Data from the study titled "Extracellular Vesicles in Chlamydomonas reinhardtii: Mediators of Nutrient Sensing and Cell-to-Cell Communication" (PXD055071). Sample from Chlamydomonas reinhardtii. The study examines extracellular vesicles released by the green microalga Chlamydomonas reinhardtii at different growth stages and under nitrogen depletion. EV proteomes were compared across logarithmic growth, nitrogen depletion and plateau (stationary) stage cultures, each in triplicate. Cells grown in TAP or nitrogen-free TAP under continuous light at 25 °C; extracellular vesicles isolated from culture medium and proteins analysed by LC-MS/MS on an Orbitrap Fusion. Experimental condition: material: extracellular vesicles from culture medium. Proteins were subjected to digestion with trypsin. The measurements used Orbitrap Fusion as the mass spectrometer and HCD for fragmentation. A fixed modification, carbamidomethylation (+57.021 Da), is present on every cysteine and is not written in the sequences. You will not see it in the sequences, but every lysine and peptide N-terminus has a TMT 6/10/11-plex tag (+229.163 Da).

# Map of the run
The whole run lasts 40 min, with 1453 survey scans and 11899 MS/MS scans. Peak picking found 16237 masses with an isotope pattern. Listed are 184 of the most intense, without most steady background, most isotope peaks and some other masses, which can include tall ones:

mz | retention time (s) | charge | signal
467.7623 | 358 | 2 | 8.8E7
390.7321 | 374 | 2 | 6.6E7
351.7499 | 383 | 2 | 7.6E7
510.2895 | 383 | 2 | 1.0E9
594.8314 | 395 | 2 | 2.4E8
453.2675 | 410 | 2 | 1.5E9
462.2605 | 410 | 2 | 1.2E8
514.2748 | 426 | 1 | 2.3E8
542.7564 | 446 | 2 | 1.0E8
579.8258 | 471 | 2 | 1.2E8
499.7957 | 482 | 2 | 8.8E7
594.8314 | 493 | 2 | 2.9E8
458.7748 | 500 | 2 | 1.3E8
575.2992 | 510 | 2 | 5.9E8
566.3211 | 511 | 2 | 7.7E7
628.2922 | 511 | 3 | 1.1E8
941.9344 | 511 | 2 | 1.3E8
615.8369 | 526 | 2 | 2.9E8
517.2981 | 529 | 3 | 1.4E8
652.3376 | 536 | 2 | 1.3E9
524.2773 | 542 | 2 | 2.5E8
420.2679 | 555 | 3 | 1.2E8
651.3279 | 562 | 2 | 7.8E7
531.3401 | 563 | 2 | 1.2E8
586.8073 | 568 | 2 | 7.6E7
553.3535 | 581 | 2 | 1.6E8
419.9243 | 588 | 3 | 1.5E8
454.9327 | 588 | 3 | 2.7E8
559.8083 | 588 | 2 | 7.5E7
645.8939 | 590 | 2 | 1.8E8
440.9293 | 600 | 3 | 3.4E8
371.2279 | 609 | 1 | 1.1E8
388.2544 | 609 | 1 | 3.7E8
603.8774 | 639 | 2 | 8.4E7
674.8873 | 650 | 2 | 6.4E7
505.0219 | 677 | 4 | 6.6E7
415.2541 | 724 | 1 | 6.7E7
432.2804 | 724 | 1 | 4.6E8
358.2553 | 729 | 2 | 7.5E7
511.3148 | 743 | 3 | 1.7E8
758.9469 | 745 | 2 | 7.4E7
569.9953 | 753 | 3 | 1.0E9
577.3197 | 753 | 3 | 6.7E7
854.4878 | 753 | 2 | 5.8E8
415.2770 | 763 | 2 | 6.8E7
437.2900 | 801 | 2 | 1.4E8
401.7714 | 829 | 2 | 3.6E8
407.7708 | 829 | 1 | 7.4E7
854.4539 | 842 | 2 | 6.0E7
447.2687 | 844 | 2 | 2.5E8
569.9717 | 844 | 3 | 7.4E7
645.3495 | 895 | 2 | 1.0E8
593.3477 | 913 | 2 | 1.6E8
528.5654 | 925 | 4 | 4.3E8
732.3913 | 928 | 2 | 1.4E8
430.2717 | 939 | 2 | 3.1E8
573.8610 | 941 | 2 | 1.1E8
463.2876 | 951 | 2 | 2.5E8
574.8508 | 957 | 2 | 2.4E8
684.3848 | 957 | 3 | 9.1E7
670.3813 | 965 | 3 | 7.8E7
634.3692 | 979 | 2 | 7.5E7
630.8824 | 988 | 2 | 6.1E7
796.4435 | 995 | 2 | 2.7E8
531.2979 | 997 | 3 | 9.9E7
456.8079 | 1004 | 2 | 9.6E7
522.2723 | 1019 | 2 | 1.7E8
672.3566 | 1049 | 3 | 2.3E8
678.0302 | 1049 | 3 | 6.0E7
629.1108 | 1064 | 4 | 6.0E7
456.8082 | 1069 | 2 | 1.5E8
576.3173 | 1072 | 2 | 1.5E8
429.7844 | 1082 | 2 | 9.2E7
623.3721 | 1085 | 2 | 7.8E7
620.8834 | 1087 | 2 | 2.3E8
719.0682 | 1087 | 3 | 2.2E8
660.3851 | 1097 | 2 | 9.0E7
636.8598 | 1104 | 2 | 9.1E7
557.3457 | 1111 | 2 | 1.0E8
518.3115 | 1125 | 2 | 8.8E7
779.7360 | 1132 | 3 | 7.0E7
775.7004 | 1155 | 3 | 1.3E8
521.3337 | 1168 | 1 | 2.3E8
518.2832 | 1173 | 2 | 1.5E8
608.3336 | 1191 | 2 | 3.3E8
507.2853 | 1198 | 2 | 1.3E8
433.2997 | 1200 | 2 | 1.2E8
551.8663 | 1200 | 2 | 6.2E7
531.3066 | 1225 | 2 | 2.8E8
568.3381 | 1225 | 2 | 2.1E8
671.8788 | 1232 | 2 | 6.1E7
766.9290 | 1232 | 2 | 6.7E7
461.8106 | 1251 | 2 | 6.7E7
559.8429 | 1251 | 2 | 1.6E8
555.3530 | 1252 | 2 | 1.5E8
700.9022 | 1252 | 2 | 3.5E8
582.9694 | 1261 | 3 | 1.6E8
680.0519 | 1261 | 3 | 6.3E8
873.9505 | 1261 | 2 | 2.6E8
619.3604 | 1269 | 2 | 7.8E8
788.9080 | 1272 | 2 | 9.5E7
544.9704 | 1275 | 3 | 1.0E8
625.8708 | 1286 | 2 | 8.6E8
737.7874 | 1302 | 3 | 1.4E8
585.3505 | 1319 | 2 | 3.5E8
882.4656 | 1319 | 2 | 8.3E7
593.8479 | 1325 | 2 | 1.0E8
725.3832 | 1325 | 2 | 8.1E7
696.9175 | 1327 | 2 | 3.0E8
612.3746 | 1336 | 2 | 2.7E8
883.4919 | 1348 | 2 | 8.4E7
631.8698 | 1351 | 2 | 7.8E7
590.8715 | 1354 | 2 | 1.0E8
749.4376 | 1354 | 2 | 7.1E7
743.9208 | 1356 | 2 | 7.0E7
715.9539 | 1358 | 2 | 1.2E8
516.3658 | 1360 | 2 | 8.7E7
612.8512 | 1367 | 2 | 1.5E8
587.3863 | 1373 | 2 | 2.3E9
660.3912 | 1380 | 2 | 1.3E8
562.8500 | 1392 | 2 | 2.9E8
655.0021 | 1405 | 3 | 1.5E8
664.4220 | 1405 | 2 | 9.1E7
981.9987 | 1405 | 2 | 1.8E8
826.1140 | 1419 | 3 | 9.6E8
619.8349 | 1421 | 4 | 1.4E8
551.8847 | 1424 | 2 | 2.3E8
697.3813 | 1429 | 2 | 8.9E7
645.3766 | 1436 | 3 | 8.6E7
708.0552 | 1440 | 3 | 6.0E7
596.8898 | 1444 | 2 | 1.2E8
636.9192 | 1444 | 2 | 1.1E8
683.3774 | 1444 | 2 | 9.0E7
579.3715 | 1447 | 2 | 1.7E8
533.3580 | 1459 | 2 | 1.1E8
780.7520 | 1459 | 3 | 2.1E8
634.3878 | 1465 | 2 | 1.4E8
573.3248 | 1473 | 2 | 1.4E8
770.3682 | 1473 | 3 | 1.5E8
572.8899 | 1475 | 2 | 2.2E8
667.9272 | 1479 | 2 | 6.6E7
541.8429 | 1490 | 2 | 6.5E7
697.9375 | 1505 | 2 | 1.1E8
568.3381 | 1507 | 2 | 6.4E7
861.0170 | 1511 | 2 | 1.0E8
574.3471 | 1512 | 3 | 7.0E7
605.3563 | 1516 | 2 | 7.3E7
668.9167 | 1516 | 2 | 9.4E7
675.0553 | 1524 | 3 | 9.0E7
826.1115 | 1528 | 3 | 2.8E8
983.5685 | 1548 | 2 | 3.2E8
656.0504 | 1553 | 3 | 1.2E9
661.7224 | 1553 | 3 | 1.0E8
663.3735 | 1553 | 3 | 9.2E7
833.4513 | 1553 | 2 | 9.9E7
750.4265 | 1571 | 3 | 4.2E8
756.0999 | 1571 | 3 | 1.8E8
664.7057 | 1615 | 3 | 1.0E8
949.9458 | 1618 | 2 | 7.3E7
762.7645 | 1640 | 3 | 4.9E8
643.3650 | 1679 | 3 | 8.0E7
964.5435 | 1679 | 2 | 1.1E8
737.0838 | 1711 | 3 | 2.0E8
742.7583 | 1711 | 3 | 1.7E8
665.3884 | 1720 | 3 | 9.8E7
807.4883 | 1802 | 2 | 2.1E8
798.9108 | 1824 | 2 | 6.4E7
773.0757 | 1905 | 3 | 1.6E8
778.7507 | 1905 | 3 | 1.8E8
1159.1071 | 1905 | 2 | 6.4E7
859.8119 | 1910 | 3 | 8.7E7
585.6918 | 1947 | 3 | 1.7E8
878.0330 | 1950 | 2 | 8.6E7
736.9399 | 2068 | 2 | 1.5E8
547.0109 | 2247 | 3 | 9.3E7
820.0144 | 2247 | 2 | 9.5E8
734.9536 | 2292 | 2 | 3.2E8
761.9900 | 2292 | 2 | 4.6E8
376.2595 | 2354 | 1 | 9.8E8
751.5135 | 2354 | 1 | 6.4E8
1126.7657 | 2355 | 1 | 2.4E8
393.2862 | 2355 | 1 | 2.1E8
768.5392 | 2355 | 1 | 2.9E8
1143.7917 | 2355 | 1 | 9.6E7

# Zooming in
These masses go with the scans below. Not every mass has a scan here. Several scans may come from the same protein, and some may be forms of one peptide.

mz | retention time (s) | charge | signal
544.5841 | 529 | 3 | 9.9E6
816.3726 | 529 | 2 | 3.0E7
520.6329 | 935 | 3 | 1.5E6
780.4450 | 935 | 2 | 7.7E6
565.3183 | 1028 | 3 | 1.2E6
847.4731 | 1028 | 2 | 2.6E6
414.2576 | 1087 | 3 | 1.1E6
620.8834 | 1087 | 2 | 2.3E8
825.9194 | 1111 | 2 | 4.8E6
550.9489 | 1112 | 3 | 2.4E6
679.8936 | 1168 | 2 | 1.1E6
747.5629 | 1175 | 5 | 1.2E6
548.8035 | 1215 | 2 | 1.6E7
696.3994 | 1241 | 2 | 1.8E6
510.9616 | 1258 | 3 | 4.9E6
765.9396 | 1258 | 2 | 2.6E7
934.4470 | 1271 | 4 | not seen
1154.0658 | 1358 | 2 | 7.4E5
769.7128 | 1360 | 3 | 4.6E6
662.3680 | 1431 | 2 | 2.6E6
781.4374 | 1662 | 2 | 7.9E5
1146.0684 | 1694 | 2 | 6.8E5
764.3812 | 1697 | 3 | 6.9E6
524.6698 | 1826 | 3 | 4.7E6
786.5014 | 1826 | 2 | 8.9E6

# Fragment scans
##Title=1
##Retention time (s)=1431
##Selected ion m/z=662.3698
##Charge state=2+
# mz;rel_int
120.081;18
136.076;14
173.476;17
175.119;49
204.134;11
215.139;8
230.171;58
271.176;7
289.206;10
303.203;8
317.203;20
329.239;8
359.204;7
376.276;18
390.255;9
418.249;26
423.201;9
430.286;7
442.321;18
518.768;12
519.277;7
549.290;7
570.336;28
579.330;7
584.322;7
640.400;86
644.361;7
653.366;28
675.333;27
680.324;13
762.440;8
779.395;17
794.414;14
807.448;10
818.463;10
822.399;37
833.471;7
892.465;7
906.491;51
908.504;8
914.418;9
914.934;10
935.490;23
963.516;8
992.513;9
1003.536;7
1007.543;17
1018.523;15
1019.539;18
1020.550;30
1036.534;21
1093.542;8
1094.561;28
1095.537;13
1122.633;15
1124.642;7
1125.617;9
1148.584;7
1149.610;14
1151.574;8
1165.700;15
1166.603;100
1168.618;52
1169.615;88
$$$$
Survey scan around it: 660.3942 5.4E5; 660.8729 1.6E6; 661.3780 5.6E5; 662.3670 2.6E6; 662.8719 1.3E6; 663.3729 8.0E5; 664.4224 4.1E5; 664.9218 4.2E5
What it could be:
#1 STPCFITLR 99%
Fragment matches:
- y1 +R, 175.119
- y7, 906.491
- y8 +T, 1007.543
- b1 +S, 317.203
- b2 +T, 418.249
- b4 +PC, 675.333
- b5 +F, 822.399
- b6 +I, 935.490
- b7 +T, 1036.534
- b8 +L, 1149.610
- y2-NH3, 271.176
- b7-H2O, 1018.523
- a1, 289.206
- a2, 390.255
- parent-H2O(2+), 653.366
- immonium F, 120.081
- intact tag, 230.171

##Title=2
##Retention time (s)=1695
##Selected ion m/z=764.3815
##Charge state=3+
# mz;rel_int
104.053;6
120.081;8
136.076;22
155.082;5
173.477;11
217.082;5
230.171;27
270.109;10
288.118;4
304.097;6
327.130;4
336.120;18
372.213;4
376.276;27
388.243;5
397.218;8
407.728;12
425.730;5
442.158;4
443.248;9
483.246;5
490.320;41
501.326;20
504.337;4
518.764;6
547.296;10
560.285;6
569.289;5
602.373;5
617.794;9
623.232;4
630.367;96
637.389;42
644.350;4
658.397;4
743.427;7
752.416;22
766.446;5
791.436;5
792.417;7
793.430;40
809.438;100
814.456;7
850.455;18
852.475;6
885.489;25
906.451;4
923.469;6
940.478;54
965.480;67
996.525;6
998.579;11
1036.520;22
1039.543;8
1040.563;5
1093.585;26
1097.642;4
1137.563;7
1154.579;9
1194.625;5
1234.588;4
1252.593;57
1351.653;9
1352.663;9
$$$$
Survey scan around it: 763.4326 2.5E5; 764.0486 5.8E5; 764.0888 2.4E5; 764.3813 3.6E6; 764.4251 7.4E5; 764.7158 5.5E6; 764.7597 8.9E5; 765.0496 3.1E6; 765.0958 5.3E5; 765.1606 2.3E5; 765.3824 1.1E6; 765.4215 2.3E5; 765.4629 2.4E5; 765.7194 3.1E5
What it could be:
#1 GTLEYGDATDVMGDFNK 99%
Fragment matches:
- y1 +K, 376.276
- y2 +N, 490.320
- y3 +F, 637.389
- y4 +D, 752.416
- y5 +G, 809.438
- y6 +M, 940.478
- y7 +V, 1039.543
- y8 +D, 1154.579
- b2 +GT, 388.243
- b3 +L, 501.326
- b4 +E, 630.367
- b5 +Y, 793.430
- b6 +G, 850.455
- b7 +D, 965.480
- b8 +A, 1036.520
- b9 +T, 1137.563
- b10 +D, 1252.593
- b11 +V, 1351.653
- y5-NH3, 792.417
- b10-H2O, 1234.588
- a4, 602.373
- int. TD, 217.082
- int. DAT-H2O, 270.109
- int. DAT, 288.118
- int. MGD, 304.097
- int. YGD, 336.120
- immonium M, 104.053
- immonium F, 120.081
- immonium Y, 136.076
- intact tag, 230.171
- b11 isotope, 1352.663

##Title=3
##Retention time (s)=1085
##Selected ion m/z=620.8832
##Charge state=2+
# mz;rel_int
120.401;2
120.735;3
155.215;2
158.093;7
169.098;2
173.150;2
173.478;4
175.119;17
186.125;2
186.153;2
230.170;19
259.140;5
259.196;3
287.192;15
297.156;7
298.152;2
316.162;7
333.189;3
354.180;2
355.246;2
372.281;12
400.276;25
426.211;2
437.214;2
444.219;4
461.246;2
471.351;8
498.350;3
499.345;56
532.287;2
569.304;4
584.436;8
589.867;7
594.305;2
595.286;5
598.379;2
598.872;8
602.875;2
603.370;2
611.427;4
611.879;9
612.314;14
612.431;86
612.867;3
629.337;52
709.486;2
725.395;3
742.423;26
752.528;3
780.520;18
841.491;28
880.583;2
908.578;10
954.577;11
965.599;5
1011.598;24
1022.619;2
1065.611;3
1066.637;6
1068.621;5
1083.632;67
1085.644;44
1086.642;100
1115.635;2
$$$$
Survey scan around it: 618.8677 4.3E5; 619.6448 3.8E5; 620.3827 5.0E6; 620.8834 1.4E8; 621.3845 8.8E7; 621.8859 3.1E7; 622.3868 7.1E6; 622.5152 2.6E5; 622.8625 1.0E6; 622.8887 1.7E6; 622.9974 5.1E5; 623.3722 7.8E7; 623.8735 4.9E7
What it could be:
#1 GLVIPAQGTR 99%
Fragment matches:
- y1 +R, 175.119
- y3 +GT, 333.189
- y4 +Q, 461.246
- y5 +A, 532.287
- y6 +P, 629.337
- y7 +I, 742.423
- y8 +V, 841.491
- y9 +L, 954.577
- b1 +G, 287.192
- b2 +L, 400.276
- b3 +V, 499.345
- b4 +I, 612.431
- b5 +P, 709.486
- b6 +A, 780.520
- b7 +Q, 908.578
- b8 +G, 965.599
- y1-NH3, 158.093
- y2-NH3, 259.140
- y3-NH3, 316.162
- y4-NH3, 444.219
- y6-NH3, 612.314
- y7-NH3, 725.395
- a1, 259.196
- a2, 372.281
- a3, 471.351
- a4, 584.436
- a6, 752.528
- a7, 880.583
- parent-H2O(2+), 611.879
- int. PA, 169.098
- int. PAQ, 297.156
- int. PAQG, 354.180
- intact tag, 230.170

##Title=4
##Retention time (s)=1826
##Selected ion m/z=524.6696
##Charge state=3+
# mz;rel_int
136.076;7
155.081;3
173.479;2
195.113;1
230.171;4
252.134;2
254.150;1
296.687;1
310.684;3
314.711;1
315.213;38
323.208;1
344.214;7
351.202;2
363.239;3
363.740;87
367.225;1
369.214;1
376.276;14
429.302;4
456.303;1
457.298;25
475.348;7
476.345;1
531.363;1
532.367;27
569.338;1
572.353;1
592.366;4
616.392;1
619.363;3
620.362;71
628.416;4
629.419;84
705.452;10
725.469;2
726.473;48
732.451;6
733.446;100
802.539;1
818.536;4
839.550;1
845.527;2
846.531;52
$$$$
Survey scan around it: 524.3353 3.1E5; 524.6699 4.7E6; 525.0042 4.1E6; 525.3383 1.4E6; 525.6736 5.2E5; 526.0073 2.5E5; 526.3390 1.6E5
What it could be:
#1 NIYILPPGVK 99%
Fragment matches:
- y1 +K, 376.276
- y2 +V, 475.348
- y3 +G, 532.367
- y4 +P, 629.419
- y4(2+), 315.213
- y5 +P, 726.473
- y5(2+), 363.740
- y6 +L, 839.550
- b1 +N, 344.214
- b2 +I, 457.298
- b3 +Y, 620.362
- b4 +I, 733.446
- b5 +L, 846.531
- a2, 429.302
- a3, 592.366
- a4, 705.452
- a5, 818.536
- int. PG, 155.081
- int. PP, 195.113
- int. PPG, 252.134
- int. PGV, 254.150
- int. PPGV, 351.202
- immonium Y, 136.076
- intact tag, 230.171

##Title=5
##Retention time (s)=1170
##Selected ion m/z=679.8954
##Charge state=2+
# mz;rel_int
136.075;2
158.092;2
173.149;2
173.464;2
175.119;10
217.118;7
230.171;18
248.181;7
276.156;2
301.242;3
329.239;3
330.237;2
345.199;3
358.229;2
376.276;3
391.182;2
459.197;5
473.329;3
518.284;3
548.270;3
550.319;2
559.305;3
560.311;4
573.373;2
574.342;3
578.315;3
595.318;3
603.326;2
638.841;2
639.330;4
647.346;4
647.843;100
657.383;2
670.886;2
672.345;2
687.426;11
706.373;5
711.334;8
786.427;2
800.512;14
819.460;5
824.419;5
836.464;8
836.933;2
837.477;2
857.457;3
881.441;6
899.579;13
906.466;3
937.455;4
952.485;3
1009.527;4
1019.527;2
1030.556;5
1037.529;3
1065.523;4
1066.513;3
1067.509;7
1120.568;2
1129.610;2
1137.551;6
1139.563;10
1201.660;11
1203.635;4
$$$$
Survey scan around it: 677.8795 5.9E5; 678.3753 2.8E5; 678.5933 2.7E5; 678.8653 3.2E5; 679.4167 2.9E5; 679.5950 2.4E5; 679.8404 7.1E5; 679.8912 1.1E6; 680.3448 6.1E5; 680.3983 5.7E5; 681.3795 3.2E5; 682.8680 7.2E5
What it could be:
#1 VAAGEEALTIR 60%
Fragment matches:
- y1 +R, 175.119
- y5, 573.373
- y10, 1030.556
- b1 +V, 329.239
- b5, 657.383
- b6 +E, 786.427
- b7 +A, 857.457
- y1-NH3, 158.092
- a1, 301.242
- parent-H2O(2+), 670.886
- intact tag, 230.171

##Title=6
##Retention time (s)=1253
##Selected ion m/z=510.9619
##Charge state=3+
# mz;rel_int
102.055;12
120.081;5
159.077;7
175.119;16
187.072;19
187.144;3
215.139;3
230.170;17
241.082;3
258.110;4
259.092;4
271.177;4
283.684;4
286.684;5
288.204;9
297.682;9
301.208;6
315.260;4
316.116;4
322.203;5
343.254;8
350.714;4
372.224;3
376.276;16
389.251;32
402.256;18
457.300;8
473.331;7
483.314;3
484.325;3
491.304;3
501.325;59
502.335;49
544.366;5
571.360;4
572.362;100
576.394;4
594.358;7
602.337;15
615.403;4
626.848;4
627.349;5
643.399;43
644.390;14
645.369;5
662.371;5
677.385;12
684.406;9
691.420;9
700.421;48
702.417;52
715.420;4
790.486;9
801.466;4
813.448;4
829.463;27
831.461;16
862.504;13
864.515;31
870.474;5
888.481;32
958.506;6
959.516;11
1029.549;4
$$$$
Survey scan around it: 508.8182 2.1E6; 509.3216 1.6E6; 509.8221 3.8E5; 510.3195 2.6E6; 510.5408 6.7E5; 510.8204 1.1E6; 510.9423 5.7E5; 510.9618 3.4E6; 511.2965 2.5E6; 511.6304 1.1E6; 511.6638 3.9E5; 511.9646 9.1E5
What it could be:
#1 ATVAAGEEALTIR 99%
Fragment matches:
- y1 +R, 175.119
- y2 +I, 288.204
- y3 +T, 389.251
- y4 +L, 502.335
- y6 +EA, 702.417
- y7 +E, 831.461
- y8 +G, 888.481
- y9 +A, 959.516
- b1 +A, 301.208
- b2 +T, 402.256
- b3 +V, 501.325
- b4 +A, 572.362
- b5 +A, 643.399
- b6 +G, 700.421
- b7 +E, 829.463
- b8 +E, 958.506
- b9 +A, 1029.549
- y2-NH3, 271.177
- y3-NH3, 372.224
- y4-H2O, 484.325
- y6-H2O, 684.406
- y7-H2O, 813.448
- y8-H2O, 870.474
- b3-H2O, 483.314
- a3, 473.331
- a4, 544.366
- a5, 615.403
- a7, 801.466
- int. GE-CO, 159.077
- int. GE, 187.072
- int. LT-CO, 187.144
- int. LT, 215.139
- int. EE-H2O, 241.082
- int. AGE, 258.110
- int. EE, 259.092
- int. GEE, 316.116
- immonium E, 102.055
- intact tag, 230.170

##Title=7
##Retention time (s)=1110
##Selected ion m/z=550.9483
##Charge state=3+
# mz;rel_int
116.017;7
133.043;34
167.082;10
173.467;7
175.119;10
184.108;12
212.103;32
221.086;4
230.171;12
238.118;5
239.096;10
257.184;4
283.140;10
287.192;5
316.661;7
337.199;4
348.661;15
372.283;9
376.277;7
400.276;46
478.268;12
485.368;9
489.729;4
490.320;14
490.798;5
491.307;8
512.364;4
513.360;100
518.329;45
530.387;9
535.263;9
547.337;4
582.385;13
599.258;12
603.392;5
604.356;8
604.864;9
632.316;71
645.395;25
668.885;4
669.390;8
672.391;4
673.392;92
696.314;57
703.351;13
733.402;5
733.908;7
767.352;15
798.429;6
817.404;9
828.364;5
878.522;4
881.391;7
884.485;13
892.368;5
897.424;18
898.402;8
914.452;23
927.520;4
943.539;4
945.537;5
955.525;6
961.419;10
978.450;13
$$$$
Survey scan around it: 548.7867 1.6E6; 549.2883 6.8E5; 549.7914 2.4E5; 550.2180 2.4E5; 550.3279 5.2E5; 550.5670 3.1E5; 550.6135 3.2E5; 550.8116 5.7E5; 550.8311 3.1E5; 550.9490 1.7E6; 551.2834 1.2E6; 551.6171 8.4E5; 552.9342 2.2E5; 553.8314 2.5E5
What it could be:
#1 GLLCPNAPNM[+15.9949]YR 99%
Fragment matches:
- y1 +R, 175.119
- y4 +NM[+15.9949]Y, 599.258
- y5 +P, 696.314
- y5(2+), 348.661
- y6 +A, 767.352
- y7 +N, 881.391
- y8 +P, 978.450
- y8(2+), 489.729
- b1 +G, 287.192
- b2 +L, 400.276
- b3 +L, 513.360
- b4 +C, 673.392
- b6 +PN, 884.485
- b7 +A, 955.525
- y4-CH4SO, 535.263
- y5-CH4SO, 632.316
- y5-CH4SO(2+), 316.661
- y6-CH4SO, 703.351
- y8-CH4SO, 914.452
- y8-NH3, 961.419
- a2, 372.283
- a3, 485.368
- a4, 645.395
- int. PN-CO, 184.108
- int. PN, 212.103
- int. PNA, 283.140
- immonium C(cam), 133.043
- intact tag, 230.171

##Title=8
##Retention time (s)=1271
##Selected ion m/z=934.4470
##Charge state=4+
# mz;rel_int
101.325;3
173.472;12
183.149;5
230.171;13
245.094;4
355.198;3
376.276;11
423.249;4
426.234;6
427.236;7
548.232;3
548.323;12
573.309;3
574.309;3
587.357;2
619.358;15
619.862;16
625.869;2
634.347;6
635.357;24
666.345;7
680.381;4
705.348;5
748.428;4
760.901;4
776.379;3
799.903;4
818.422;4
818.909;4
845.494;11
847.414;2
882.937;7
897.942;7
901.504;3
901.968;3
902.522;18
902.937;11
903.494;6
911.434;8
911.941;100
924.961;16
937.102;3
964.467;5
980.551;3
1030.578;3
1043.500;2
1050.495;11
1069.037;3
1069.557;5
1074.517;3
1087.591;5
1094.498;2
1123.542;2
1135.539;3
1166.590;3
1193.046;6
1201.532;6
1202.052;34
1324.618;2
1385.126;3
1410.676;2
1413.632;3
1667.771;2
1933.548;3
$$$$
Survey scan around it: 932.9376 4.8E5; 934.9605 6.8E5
What it could be:
#1 TVCDAAGCVKDEYGDSTDPM[+15.9949]GGAGPISGDK picked at isotope +1 90%
#2 TVCDAAGCVKDEYGDSTDP[+15.9949]MGGAGPISGDK picked at isotope +1 5%
Fragment matches under the best match:
- y1 +K, 376.276
- y3 +GD, 548.323
- y4 +S, 635.357
- y6 +PI, 845.494
- y6(2+), 423.249
- y7 +G, 902.522
- y9 +GA, 1030.578
- y10 +G, 1087.591
- y12(2+) +PM[+15.9949], 666.345
- b4, 705.348
- b5 +A, 776.379
- b6 +A, 847.414
- b10(2+), 760.901
- b11(2+) +D, 818.422
- b12(2+) +E, 882.937
- b13(2+) +Y, 964.467
- b15(2+) +GD, 1050.495
- b18(2+) +STD, 1202.052
- y12-CH4SO(2+), 634.347
- b17-H2O(2+), 1135.539
- b18-H2O(2+), 1193.046
- int. GPIS, 355.198
- intact tag, 230.171

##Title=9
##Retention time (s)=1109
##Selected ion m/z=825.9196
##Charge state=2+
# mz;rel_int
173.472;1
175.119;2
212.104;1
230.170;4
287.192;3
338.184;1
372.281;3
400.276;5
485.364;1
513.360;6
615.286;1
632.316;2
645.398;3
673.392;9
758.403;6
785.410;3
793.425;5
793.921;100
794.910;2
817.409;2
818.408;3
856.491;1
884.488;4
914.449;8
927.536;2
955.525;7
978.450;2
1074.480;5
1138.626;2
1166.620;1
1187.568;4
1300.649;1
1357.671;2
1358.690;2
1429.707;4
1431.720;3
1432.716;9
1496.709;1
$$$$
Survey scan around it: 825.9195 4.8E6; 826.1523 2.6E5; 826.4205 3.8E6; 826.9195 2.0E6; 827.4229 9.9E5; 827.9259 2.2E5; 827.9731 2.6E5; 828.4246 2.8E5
Same neutral mass as scan 7, in a different charge state and at about the same time. Recurring here: that scan's b1, b2, b3, b4, b6, b7, y1 and y8.
What it could be:
#1 GLLCPNAPNM[+15.9949]YR 99%
Fragment matches:
- y1 +R, 175.119
- y2 +Y, 338.184
- y8, 978.450
- b1 +G, 287.192
- b2 +L, 400.276
- b3 +L, 513.360
- b4 +C, 673.392
- b6 +PN, 884.488
- b7 +A, 955.525
- b9 +PN, 1166.620
- y5-CH4SO, 632.316
- y8-CH4SO, 914.449
- y9-CH4SO, 1074.480
- y10-CH4SO, 1187.568
- y11-CH4SO, 1300.649
- a2, 372.281
- a3, 485.364
- a4, 645.398
- a6, 856.491
- a7, 927.536
- a9, 1138.626
- parent-CH4SO(2+), 793.921
- parent-NH3(2+), 817.409
- intact tag, 230.170

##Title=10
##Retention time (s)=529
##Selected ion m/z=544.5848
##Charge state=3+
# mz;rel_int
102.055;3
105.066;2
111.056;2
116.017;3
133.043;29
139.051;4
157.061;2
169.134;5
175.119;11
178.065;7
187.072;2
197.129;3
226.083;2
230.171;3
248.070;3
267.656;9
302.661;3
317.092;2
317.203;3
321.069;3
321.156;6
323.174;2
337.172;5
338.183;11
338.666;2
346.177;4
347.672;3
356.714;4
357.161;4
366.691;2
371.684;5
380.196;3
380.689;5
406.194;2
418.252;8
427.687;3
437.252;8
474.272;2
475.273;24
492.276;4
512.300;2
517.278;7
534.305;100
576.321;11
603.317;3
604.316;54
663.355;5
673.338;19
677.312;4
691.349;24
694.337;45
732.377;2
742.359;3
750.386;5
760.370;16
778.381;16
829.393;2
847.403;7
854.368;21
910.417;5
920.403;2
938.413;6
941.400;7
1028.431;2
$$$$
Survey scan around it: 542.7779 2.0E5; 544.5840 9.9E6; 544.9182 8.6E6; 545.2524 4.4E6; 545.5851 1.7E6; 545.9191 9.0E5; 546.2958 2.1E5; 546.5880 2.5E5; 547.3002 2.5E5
What it could be:
#1 STGESSCCPVYR 99%
Fragment matches:
- y1 +R, 175.119
- y2 +Y, 338.183
- y3 +V, 437.252
- y4 +P, 534.305
- y4(2+), 267.656
- y5 +C, 694.337
- y5(2+), 347.672
- y6 +C, 854.368
- y6(2+), 427.687
- y7 +S, 941.400
- y8 +S, 1028.431
- b1 +S, 317.203
- b2 +T, 418.252
- b3 +G, 475.273
- b4 +E, 604.316
- b5 +S, 691.349
- b6 +S, 778.381
- b7 +C, 938.413
- y2-NH3, 321.156
- y4-NH3, 517.278
- y5-NH3, 677.312
- b5-H2O, 673.338
- b6-H2O, 760.370
- b7-H2O, 920.403
- a4, 576.321
- a5, 663.355
- a6, 750.386
- a7, 910.417
- int. PV-CO, 169.134
- int. GE, 187.072
- int. PV, 197.129
- int. SC, 248.070
- int. CC, 321.069
- int. CPV, 357.161
- immonium E, 102.055
- immonium C(cam), 133.043
- intact tag, 230.171

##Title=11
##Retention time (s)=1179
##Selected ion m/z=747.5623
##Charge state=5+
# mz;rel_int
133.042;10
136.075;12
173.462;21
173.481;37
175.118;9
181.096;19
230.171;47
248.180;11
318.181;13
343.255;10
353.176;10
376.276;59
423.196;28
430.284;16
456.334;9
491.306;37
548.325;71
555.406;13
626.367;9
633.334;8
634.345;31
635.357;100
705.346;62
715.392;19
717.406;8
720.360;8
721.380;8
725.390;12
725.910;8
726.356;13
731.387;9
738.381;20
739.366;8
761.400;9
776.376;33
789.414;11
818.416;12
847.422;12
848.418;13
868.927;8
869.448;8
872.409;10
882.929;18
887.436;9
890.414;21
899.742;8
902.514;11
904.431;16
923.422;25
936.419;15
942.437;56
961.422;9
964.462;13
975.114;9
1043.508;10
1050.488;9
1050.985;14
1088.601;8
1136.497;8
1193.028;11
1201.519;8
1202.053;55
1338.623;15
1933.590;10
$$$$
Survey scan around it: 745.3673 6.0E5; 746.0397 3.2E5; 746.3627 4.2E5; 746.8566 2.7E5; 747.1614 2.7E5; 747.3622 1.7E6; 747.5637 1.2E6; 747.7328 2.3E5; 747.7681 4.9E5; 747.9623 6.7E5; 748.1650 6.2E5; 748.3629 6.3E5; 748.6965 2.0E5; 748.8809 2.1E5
What it could be:
#1 TVCDAAGCVKDEYGDSTDPM[+15.9949]GGAGPISGDK 99%
Fragment matches:
- y1 +K, 376.276
- y2 +D, 491.306
- y3 +G, 548.325
- y4 +S, 635.357
- y4(2+), 318.181
- y7 +GPI, 902.514
- b2 +TV, 430.284
- b4 +CD, 705.346
- b5 +A, 776.376
- b6 +A, 847.422
- b7 +G, 904.431
- b11(2+), 818.416
- b12(2+) +E, 882.929
- b13(2+) +Y, 964.462
- b15(2+) +GD, 1050.488
- b18(2+) +STD, 1202.053
- b18-H2O(2+), 1193.028
- immonium C(cam), 133.042
- immonium Y, 136.075
- intact tag, 230.171
- b6 isotope, 848.418
- b15(2+) isotope, 1050.985

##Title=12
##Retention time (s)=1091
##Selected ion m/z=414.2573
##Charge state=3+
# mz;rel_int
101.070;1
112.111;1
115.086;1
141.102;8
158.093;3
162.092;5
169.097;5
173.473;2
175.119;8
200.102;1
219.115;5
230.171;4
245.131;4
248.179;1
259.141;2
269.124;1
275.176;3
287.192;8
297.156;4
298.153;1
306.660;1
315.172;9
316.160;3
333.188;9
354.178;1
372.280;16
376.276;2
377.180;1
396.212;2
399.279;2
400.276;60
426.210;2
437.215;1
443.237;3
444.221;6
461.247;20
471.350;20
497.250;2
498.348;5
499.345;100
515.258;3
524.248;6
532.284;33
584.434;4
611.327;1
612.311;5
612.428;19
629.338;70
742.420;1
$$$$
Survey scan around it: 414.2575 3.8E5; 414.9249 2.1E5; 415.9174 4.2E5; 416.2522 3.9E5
Same neutral mass as scan 3, in a different charge state and at about the same time. The peaks in common include scan 3's b3, b4, y1, y3, y4, y5, y6 and y7.
What it could be:
#1 GLVIPAQGTR 99%
Fragment matches:
- y1 +R, 175.119
- y3 +GT, 333.188
- y4 +Q, 461.247
- y5 +A, 532.284
- y6 +P, 629.338
- y6(2+), 315.172
- y7 +I, 742.420
- b1 +G, 287.192
- b2 +L, 400.276
- b3 +V, 499.345
- b4 +I, 612.428
- y1-NH3, 158.093
- y2-NH3, 259.141
- y3-NH3, 316.160
- y4-H2O, 443.237
- y4-NH3, 444.221
- y5-NH3, 515.258
- y6-H2O, 611.327
- y6-NH3, 612.311
- y6-NH3(2+), 306.660
- a2, 372.280
- a3, 471.350
- a4, 584.434
- int. PA-CO, 141.102
- int. PA, 169.097
- int. AQ, 200.102
- int. PAQ, 297.156
- int. PAQG, 354.178
- immonium Q, 101.070
- intact tag, 230.171

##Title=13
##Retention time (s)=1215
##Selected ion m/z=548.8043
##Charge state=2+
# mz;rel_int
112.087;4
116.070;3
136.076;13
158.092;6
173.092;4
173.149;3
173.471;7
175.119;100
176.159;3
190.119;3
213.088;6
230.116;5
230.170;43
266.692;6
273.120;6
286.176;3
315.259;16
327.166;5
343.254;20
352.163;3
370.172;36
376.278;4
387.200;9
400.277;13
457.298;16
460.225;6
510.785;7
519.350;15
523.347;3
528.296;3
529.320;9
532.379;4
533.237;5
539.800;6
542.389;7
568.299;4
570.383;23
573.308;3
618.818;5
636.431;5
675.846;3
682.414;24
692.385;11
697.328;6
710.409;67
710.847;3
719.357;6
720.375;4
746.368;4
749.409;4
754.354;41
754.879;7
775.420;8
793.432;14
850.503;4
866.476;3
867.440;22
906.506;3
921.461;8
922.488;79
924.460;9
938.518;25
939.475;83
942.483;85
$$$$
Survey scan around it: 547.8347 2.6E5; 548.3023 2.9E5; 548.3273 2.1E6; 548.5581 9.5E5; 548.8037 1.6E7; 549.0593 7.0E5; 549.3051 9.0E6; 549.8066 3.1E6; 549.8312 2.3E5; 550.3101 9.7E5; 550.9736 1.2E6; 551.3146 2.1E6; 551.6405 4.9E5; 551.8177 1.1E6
What it could be:
#1 LGFYPDR 75%
Fragment matches:
- y1 +R, 175.119
- y3 +PD, 387.200
- y5 +FY, 697.328
- y6 +G, 754.354
- b1 +L, 343.254
- b2 +G, 400.277
- b4 +FY, 710.409
- b6 +PD, 922.488
- y1-NH3, 158.092
- y2-NH3, 273.120
- y3-NH3, 370.172
- y4-NH3, 533.237
- a1, 315.259
- a3, 519.350
- a4, 682.414
- parent-H2O(2+), 539.800
- int. PD, 213.088
- immonium R-NH3, 112.087
- immonium Y, 136.076
- intact tag, 230.170

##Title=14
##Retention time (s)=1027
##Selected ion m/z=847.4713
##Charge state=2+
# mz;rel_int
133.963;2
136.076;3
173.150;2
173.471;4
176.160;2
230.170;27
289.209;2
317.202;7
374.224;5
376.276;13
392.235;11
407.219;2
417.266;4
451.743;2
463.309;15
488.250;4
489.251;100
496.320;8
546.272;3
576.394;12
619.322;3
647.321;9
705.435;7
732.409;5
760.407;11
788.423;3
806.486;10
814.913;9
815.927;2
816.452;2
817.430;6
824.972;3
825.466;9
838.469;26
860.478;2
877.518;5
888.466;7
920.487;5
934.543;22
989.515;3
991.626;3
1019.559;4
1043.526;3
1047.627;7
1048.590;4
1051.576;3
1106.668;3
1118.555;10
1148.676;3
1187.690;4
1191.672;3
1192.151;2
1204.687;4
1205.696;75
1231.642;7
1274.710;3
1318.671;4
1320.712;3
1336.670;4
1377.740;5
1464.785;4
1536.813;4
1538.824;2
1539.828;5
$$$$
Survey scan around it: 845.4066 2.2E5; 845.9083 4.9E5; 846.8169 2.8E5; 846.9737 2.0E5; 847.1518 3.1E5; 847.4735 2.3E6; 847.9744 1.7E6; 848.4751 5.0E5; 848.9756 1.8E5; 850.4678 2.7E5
What it could be:
#1 SGN[+0.9840]GTIGATELSK 99%
Fragment matches:
- y1 +K, 376.276
- y2 +S, 463.309
- y3 +L, 576.394
- y4 +E, 705.435
- y5 +T, 806.486
- y6 +A, 877.518
- y7 +G, 934.543
- y8 +I, 1047.627
- y9 +T, 1148.676
- y10 +G, 1205.696
- y11 +N[+0.9840], 1320.712
- y12 +G, 1377.740
- b1 +S, 317.202
- b2 +G, 374.224
- b3 +N[+0.9840], 489.251
- b4 +G, 546.272
- b5 +T, 647.321
- b6 +I, 760.407
- b7 +G, 817.430
- b8 +A, 888.466
- b9 +T, 989.515
- b10 +E, 1118.555
- b11 +L, 1231.642
- b12 +S, 1318.671
- y10-H2O, 1187.690
- a1, 289.209
- a5, 619.322
- a6, 732.409
- parent-H2O(2+), 838.469
- intact tag, 230.170

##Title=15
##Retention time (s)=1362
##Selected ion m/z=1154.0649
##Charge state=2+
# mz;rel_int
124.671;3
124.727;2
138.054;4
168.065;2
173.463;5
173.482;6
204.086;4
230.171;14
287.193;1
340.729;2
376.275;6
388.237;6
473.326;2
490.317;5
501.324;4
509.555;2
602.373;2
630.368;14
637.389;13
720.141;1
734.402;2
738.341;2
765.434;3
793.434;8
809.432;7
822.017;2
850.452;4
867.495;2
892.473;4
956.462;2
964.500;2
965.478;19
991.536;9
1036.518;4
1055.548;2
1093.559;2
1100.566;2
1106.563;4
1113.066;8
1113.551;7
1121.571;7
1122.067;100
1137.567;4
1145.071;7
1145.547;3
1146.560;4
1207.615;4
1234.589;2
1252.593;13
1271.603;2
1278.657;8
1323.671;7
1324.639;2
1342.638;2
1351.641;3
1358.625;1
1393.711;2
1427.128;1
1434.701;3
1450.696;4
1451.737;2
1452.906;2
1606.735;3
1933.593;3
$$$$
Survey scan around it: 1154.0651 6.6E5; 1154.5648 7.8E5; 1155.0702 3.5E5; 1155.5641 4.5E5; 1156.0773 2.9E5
Relative to scan 2, the neutral mass is about 15.99 Da heavier. Shared peaks include that scan's b8, b9, b10, b11, y1, y2, y3 and y5. Shifted by that mass: scan 2's y6 to 956.462, y7 to 1055.548.
What it could be:
#1 GTLEYGDATDVM[+15.9949]GDFNK 99%
Fragment matches:
- y1 +K, 376.275
- y2 +N, 490.317
- y3 +F, 637.389
- y5 +GD, 809.432
- y6 +M[+15.9949], 956.462
- y7 +V, 1055.548
- y9 +TD, 1271.603
- y10 +A, 1342.638
- b1 +G, 287.193
- b2 +T, 388.237
- b3 +L, 501.324
- b4 +E, 630.368
- b5 +Y, 793.434
- b6 +G, 850.452
- b7 +D, 965.478
- b8 +A, 1036.518
- b9 +T, 1137.567
- b10 +D, 1252.593
- b11 +V, 1351.641
- y4-H2O, 734.402
- y6-CH4SO, 892.473
- y7-CH4SO, 991.536
- y8-CH4SO, 1106.563
- y9-CH4SO, 1207.615
- y10-CH4SO, 1278.657
- y10-H2O, 1324.639
- y12-CH4SO, 1450.696
- b10-H2O, 1234.589
- b12-CH4SO, 1434.701
- b14-CH4SO, 1606.735
- a3, 473.326
- a4, 602.373
- a5, 765.434
- a11, 1323.671
- parent-CH4SO(2+), 1122.067
- parent-H2O(2+), 1145.071
- parent-NH3(2+), 1145.547
- intact tag, 230.171

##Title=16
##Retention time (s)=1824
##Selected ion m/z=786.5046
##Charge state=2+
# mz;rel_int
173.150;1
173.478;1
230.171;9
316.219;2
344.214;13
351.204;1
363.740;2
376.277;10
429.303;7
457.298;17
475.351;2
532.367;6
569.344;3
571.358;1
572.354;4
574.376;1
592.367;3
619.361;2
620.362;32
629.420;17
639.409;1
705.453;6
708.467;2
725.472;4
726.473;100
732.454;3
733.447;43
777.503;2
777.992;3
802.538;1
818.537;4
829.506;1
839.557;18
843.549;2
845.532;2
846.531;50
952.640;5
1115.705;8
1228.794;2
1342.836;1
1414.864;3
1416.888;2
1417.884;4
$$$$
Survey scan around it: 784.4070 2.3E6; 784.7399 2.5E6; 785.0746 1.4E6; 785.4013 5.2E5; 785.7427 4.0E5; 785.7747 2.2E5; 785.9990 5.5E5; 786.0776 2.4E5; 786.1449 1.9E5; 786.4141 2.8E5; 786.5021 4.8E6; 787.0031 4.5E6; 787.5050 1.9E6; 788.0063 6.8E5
Same neutral mass as scan 4, at another charge and at about the same time. Recurring here: that scan's b4, b5, y1, y3, y4, y5, y5(2+) and y6.
What it could be:
#1 NIYILPPGVK 99%
Fragment matches:
- y1 +K, 376.277
- y3 +GV, 532.367
- y4 +P, 629.420
- y5 +P, 726.473
- y5(2+), 363.740
- y6 +L, 839.557
- y7 +I, 952.640
- y8 +Y, 1115.705
- y9 +I, 1228.794
- b1 +N, 344.214
- b2 +I, 457.298
- b3 +Y, 620.362
- b4 +I, 733.447
- b5 +L, 846.531
- b5-NH3, 829.506
- a1, 316.219
- a2, 429.303
- a3, 592.367
- a4, 705.453
- a5, 818.537
- parent-H2O(2+), 777.503
- parent-NH3(2+), 777.992
- int. PPGV, 351.204
- intact tag, 230.171

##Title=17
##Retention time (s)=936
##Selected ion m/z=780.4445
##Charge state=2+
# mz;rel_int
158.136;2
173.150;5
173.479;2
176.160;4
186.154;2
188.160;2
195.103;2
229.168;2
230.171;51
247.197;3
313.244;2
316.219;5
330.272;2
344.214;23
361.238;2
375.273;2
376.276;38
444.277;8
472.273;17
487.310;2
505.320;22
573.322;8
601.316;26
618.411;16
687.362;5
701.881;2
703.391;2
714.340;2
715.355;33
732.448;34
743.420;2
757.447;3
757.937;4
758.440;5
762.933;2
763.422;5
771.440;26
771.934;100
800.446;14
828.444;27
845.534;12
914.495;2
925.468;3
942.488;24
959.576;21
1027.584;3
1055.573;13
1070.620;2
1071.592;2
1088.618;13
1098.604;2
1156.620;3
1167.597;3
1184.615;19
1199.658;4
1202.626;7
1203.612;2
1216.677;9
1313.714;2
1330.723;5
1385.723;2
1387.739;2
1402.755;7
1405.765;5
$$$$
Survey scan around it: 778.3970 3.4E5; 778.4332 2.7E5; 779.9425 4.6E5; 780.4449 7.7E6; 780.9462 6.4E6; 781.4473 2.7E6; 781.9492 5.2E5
What it could be:
#1 NQENINLEK 99%
Fragment matches:
- y1 +K, 376.276
- y2 +E, 505.320
- y3 +L, 618.411
- y4 +N, 732.448
- y5 +I, 845.534
- y6 +N, 959.576
- y7 +E, 1088.618
- y8 +Q, 1216.677
- b1 +N, 344.214
- b2 +Q, 472.273
- b3 +E, 601.316
- b4 +N, 715.355
- b5 +I, 828.444
- b6 +N, 942.488
- b7 +L, 1055.573
- b8 +E, 1184.615
- y2-H2O, 487.310
- y7-NH3, 1071.592
- y8-NH3, 1199.658
- b6-NH3, 925.468
- b8-NH3, 1167.597
- a1, 316.219
- a2, 444.277
- a3, 573.322
- a4, 687.362
- a5, 800.446
- a6, 914.495
- a8, 1156.620
- parent-H2O(2+), 771.440
- parent-NH3(2+), 771.934
- intact tag, 230.171

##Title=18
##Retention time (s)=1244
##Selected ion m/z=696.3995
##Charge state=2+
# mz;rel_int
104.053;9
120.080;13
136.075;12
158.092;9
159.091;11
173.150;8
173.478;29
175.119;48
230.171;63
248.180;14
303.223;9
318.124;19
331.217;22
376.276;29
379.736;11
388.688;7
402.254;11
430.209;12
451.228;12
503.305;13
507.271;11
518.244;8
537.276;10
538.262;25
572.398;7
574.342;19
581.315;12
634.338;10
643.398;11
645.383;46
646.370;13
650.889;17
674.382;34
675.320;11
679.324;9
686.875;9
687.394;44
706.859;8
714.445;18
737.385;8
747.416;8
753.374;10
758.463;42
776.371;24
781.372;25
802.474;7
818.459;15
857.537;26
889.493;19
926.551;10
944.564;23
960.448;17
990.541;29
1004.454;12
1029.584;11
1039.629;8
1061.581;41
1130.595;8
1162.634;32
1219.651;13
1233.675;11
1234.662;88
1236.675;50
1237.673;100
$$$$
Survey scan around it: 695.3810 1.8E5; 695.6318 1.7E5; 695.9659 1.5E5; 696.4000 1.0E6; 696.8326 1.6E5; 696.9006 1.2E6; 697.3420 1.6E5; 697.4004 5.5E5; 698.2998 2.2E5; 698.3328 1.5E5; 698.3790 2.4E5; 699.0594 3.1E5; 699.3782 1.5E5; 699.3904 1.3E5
What it could be:
#1 TATAAIVSLCR 99%
Fragment matches:
- y1 +R, 175.119
- y5, 634.338
- y6 +I, 747.416
- y7 +A, 818.459
- y8 +A, 889.493
- y9 +T, 990.541
- y10 +A, 1061.581
- b1 +T, 331.217
- b2 +A, 402.254
- b3 +T, 503.305
- b4 +A, 574.342
- b5 +A, 645.383
- b6 +I, 758.463
- b7 +V, 857.537
- b8 +S, 944.564
- y1-NH3, 158.092
- y2-NH3, 318.124
- y4-NH3, 518.244
- b8-H2O, 926.551
- b9-H2O, 1039.629
- a1, 303.223
- parent-H2O(2+), 687.394
- intact tag, 230.171

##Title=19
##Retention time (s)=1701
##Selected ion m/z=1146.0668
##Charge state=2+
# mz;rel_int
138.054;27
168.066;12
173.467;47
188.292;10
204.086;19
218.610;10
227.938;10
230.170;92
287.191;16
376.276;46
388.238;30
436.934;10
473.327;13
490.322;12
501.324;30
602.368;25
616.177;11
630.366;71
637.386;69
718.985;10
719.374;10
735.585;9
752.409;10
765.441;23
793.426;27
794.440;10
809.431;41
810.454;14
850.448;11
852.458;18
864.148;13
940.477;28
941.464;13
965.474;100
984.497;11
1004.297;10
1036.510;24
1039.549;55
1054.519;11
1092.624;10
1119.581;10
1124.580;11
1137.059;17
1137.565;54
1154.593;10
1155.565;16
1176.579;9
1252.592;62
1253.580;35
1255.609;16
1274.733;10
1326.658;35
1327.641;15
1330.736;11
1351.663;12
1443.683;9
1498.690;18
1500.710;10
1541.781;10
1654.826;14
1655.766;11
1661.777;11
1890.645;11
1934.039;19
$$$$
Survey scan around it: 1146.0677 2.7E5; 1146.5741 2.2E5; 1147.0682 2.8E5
Same neutral mass as scan 2, at another charge and at about the same time. Recurring here: that scan's y1, y2, y3, y4, y5, y6, y7 and y8.
What it could be:
#1 GTLEYGDATDVMGDFNK 99%
Fragment matches:
- y1 +K, 376.276
- y2 +N, 490.322
- y3 +F, 637.386
- y4 +D, 752.409
- y5 +G, 809.431
- y6 +M, 940.477
- y7 +V, 1039.549
- y8 +D, 1154.593
- y9 +T, 1255.609
- y10 +A, 1326.658
- y12 +GD, 1498.690
- y13 +Y, 1661.777
- b1 +G, 287.191
- b2 +T, 388.238
- b3 +L, 501.324
- b4 +E, 630.366
- b5 +Y, 793.426
- b6 +G, 850.448
- b7 +D, 965.474
- b8 +A, 1036.510
- b9 +T, 1137.565
- b10 +D, 1252.592
- b11 +V, 1351.663
- a3, 473.327
- a4, 602.368
- parent-H2O(2+), 1137.059
- intact tag, 230.170

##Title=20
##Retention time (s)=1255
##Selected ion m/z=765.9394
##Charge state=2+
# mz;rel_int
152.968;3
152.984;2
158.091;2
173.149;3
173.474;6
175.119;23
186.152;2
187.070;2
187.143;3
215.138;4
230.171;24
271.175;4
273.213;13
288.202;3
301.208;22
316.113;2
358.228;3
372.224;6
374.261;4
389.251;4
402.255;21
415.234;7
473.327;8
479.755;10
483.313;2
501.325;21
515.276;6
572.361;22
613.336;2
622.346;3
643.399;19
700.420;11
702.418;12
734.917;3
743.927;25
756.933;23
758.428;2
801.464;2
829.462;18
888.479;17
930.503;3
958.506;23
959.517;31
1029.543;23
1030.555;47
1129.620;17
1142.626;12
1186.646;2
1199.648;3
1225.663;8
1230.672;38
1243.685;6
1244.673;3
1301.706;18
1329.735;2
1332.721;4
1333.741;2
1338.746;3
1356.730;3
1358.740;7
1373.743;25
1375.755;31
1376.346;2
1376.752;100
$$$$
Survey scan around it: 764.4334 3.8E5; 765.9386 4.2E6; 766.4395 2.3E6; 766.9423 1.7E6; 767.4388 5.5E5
The same neutral mass as scan 6, at another charge and at about the same time. Shared peaks include that scan's b8, b9, y1, y2, y3, y6, y8 and y9.
What it could be:
#1 ATVAAGEEALTIR 99%
Fragment matches:
- y1 +R, 175.119
- y2 +I, 288.202
- y3 +T, 389.251
- y6 +EAL, 702.418
- y8 +GE, 888.479
- y9 +A, 959.517
- y10 +A, 1030.555
- y11 +V, 1129.620
- y12 +T, 1230.672
- b1 +A, 301.208
- b2 +T, 402.255
- b3 +V, 501.325
- b4 +A, 572.361
- b5 +A, 643.399
- b6 +G, 700.420
- b7 +E, 829.462
- b8 +E, 958.506
- b9 +A, 1029.543
- b10 +L, 1142.626
- b11 +T, 1243.685
- y1-NH3, 158.091
- y2-NH3, 271.175
- y3-NH3, 372.224
- b3-H2O, 483.313
- b11-H2O, 1225.663
- b12-H2O, 1338.746
- a1, 273.213
- a2, 374.261
- a3, 473.327
- a7, 801.464
- parent-H2O(2+), 756.933
- int. GE, 187.070
- int. LT-CO, 187.143
- int. LT, 215.138
- int. GEE, 316.113
- intact tag, 230.171

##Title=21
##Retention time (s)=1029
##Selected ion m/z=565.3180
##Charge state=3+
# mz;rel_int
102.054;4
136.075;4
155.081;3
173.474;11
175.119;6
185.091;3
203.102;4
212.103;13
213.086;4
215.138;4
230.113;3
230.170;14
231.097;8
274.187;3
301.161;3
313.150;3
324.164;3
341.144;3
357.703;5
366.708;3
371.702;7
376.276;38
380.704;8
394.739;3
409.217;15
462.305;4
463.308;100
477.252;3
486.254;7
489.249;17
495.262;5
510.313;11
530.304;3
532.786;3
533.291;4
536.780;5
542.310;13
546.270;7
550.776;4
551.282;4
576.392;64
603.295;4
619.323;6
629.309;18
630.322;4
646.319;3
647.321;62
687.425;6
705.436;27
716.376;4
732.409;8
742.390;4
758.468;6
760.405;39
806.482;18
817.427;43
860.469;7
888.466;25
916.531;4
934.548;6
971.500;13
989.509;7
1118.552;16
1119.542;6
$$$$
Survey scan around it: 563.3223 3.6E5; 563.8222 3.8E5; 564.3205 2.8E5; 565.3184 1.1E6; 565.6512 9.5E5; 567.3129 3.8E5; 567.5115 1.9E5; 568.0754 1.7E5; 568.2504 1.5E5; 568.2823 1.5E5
The same neutral mass as scan 14, in a different charge state and at about the same time. Recurring here: scan 14's b9, b10, y1, y2, y3, y4, y5 and y7.
What it could be:
#1 SGN[+0.9840]GTIGATELSK 95%
Fragment matches:
- y1 +K, 376.276
- y2 +S, 463.308
- y3 +L, 576.392
- y4 +E, 705.436
- y5 +T, 806.482
- y7 +GA, 934.548
- b3 +SGN[+0.9840], 489.249
- b4 +G, 546.270
- b5 +T, 647.321
- b6 +I, 760.405
- b7 +G, 817.427
- b8 +A, 888.466
- b9 +T, 989.509
- b10 +E, 1118.552
- y4-H2O, 687.425
- y5-H2O(2+), 394.739
- y7-H2O, 916.531
- b5-H2O, 629.309
- b6-H2O, 742.390
- b9-H2O, 971.500
- a5, 619.323
- a6, 732.409
- a8, 860.469
- int. TE-CO, 203.102
- int. GAT-H2O, 212.103
- int. TE-H2O, 213.086
- int. TI, 215.138
- int. GAT, 230.113
- int. TE, 231.097
- immonium E, 102.054
- intact tag, 230.170

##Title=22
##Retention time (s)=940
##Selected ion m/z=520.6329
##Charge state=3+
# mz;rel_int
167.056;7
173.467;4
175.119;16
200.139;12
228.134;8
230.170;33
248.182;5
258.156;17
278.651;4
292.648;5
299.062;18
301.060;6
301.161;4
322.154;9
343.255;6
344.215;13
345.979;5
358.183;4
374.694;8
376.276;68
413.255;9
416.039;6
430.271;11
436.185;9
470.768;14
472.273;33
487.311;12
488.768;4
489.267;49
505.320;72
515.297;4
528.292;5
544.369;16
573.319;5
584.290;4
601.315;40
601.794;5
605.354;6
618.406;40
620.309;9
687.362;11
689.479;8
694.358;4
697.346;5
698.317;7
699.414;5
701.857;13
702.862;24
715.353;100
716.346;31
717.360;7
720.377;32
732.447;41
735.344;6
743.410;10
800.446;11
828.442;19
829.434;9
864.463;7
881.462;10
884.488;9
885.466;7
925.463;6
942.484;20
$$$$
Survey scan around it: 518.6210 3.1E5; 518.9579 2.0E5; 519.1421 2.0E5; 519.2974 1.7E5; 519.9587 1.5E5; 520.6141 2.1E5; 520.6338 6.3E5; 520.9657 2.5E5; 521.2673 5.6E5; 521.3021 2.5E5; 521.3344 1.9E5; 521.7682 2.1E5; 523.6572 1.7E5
Same neutral mass as scan 17, at another charge and at about the same time. The peaks in common include that scan's b3, b4, b5, b6, y1, y2, y3 and y4.
What it could be:
#1 NQENINLEK 99%
Fragment matches:
- y1 +K, 376.276
- y2 +E, 505.320
- y3 +L, 618.406
- y4 +N, 732.447
- b1 +N, 344.215
- b2 +Q, 472.273
- b3 +E, 601.315
- b4 +N, 715.353
- b5 +I, 828.442
- b6 +N, 942.484
- y2-H2O, 487.311
- b3-NH3, 584.290
- b4-H2O, 697.346
- b6-NH3, 925.463
- a3, 573.319
- a4, 687.362
- a5, 800.446
- int. NI-CO, 200.139
- int. NI, 228.134
- intact tag, 230.170

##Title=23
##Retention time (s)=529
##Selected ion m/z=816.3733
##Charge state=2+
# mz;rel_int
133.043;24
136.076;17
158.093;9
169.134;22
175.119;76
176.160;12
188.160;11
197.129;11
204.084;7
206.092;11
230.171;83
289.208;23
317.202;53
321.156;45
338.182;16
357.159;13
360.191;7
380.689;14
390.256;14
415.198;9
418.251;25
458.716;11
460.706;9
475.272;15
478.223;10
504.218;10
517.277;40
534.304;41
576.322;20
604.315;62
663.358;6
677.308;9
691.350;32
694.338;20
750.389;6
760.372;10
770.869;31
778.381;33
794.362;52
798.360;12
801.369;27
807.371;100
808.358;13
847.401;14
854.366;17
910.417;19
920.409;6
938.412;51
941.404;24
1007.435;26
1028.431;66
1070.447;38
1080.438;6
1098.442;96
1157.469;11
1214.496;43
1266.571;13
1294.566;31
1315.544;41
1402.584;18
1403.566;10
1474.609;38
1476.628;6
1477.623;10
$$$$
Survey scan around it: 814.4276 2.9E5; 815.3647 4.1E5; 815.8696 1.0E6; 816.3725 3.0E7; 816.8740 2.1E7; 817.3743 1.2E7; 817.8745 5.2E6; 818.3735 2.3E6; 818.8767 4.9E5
Same neutral mass as scan 10, at another charge and at about the same time. Recurring here: scan 10's b7, y1, y2, y4, y5, y6, y7 and y8.
What it could be:
#1 STGESSCCPVYR 99%
Fragment matches:
- y1 +R, 175.119
- y2 +Y, 338.182
- y4 +PV, 534.304
- y5 +C, 694.338
- y6 +C, 854.366
- y7 +S, 941.404
- y8 +S, 1028.431
- y9 +E, 1157.469
- y10 +G, 1214.496
- y11 +T, 1315.544
- b1 +S, 317.202
- b2 +T, 418.251
- b3 +G, 475.272
- b4 +E, 604.315
- b5 +S, 691.350
- b6 +S, 778.381
- b7 +C, 938.412
- b8 +C, 1098.442
- b10 +PV, 1294.566
- y1-NH3, 158.093
- y2-NH3, 321.156
- y4-NH3, 517.277
- y5-NH3, 677.308
- b6-H2O, 760.372
- b7-H2O, 920.409
- b8-H2O, 1080.438
- a1, 289.208
- a2, 390.256
- a4, 576.322
- a6, 750.389
- a7, 910.417
- a8, 1070.447
- a10, 1266.571
- parent-H2O(2+), 807.371
- int. PV-CO, 169.134
- int. PV, 197.129
- int. CPV, 357.159
- int. PVY, 360.191
- immonium C(cam), 133.043
- immonium Y, 136.076
- intact tag, 230.171

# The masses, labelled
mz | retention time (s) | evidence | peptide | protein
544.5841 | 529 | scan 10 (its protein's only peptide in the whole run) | STGESSCCPVYR | Pherophorin domain-containing protein (A0A2K3D874) (rests on one peptide)
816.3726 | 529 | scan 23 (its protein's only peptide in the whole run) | STGESSCCPVYR | Pherophorin domain-containing protein (A0A2K3D874) (rests on one peptide)
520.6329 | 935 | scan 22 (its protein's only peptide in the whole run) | NQENINLEK | 30S ribosomal protein S15 (A8HWZ8) (rests on one peptide)
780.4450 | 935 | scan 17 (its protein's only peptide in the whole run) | NQENINLEK | 30S ribosomal protein S15 (A8HWZ8) (rests on one peptide)
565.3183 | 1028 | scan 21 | SGN[+0.9840]GTIGATELSK | EF-Hand domain-containing thioredoxin (A0ABF7PHG1)
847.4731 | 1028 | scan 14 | SGN[+0.9840]GTIGATELSK | EF-Hand domain-containing thioredoxin (A0ABF7PHG1)
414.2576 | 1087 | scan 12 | GLVIPAQGTR | Autolysin (P31178)
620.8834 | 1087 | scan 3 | GLVIPAQGTR | Autolysin (P31178)
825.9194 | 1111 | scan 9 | GLLCPNAPNM[+15.9949]YR | Autolysin (P31178)
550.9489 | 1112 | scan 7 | GLLCPNAPNM[+15.9949]YR | Autolysin (P31178)
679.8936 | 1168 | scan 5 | VAAGEEALTIR (uncertain) | Autolysin (P31178), if the peptide is right
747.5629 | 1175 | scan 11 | TVCDAAGCVKDEYGDSTDPM[+15.9949]GGAGPISGDK | Peptidase M11 gametolysin domain-containing protein (A8J363)
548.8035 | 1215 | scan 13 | LGFYPDR (uncertain) | Peptidase M11 gametolysin domain-containing protein (A8J363), if the peptide is right
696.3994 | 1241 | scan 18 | TATAAIVSLCR | Peptidase M11 gametolysin domain-containing protein (A8J363)
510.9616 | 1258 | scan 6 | ATVAAGEEALTIR | Autolysin (P31178)
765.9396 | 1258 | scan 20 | ATVAAGEEALTIR | Autolysin (P31178)
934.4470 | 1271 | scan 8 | TVCDAAGCVKDEYGDSTDPM[+15.9949]GGAGPISGDK picked at isotope +1 (site uncertain) | Peptidase M11 gametolysin domain-containing protein (A8J363)
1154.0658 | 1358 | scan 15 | GTLEYGDATDVM[+15.9949]GDFNK | Autolysin (P31178)
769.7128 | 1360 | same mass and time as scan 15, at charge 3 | GTLEYGDATDVM[+15.9949]GDFNK | Autolysin (P31178)
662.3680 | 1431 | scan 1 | STPCFITLR | EF-Hand domain-containing thioredoxin (A0ABF7PHG1)
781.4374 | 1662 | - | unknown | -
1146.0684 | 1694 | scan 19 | GTLEYGDATDVMGDFNK | Autolysin (P31178)
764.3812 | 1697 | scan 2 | GTLEYGDATDVMGDFNK | Autolysin (P31178)
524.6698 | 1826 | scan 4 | NIYILPPGVK | Autolysin (P31178)
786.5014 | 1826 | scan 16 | NIYILPPGVK | Autolysin (P31178)

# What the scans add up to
- Scans 1, 14 and 21: 2 peptides of EF-Hand domain-containing thioredoxin (CHLREDRAFT_205510, A0ABF7PHG1). These scans cover residues 107-119 and 268-276 of its 358 residues.
- Scans 2, 3, 4, 6, 7, 9, 12, 15, 16, 19 and 20: 5 peptides of Autolysin (P31178). These scans cover residues 102-114, 353-362, 410-426, 430-441 and 479-488 of its 638 residues. Scan 5 may belong here too.
- Scans 8, 11 and 18: 2 peptides of Peptidase M11 gametolysin domain-containing protein (CHLRE_03g144564v5, A8J363). These scans cover residues 445-474 and 642-652 of its 756 residues. Scan 13 may belong here too.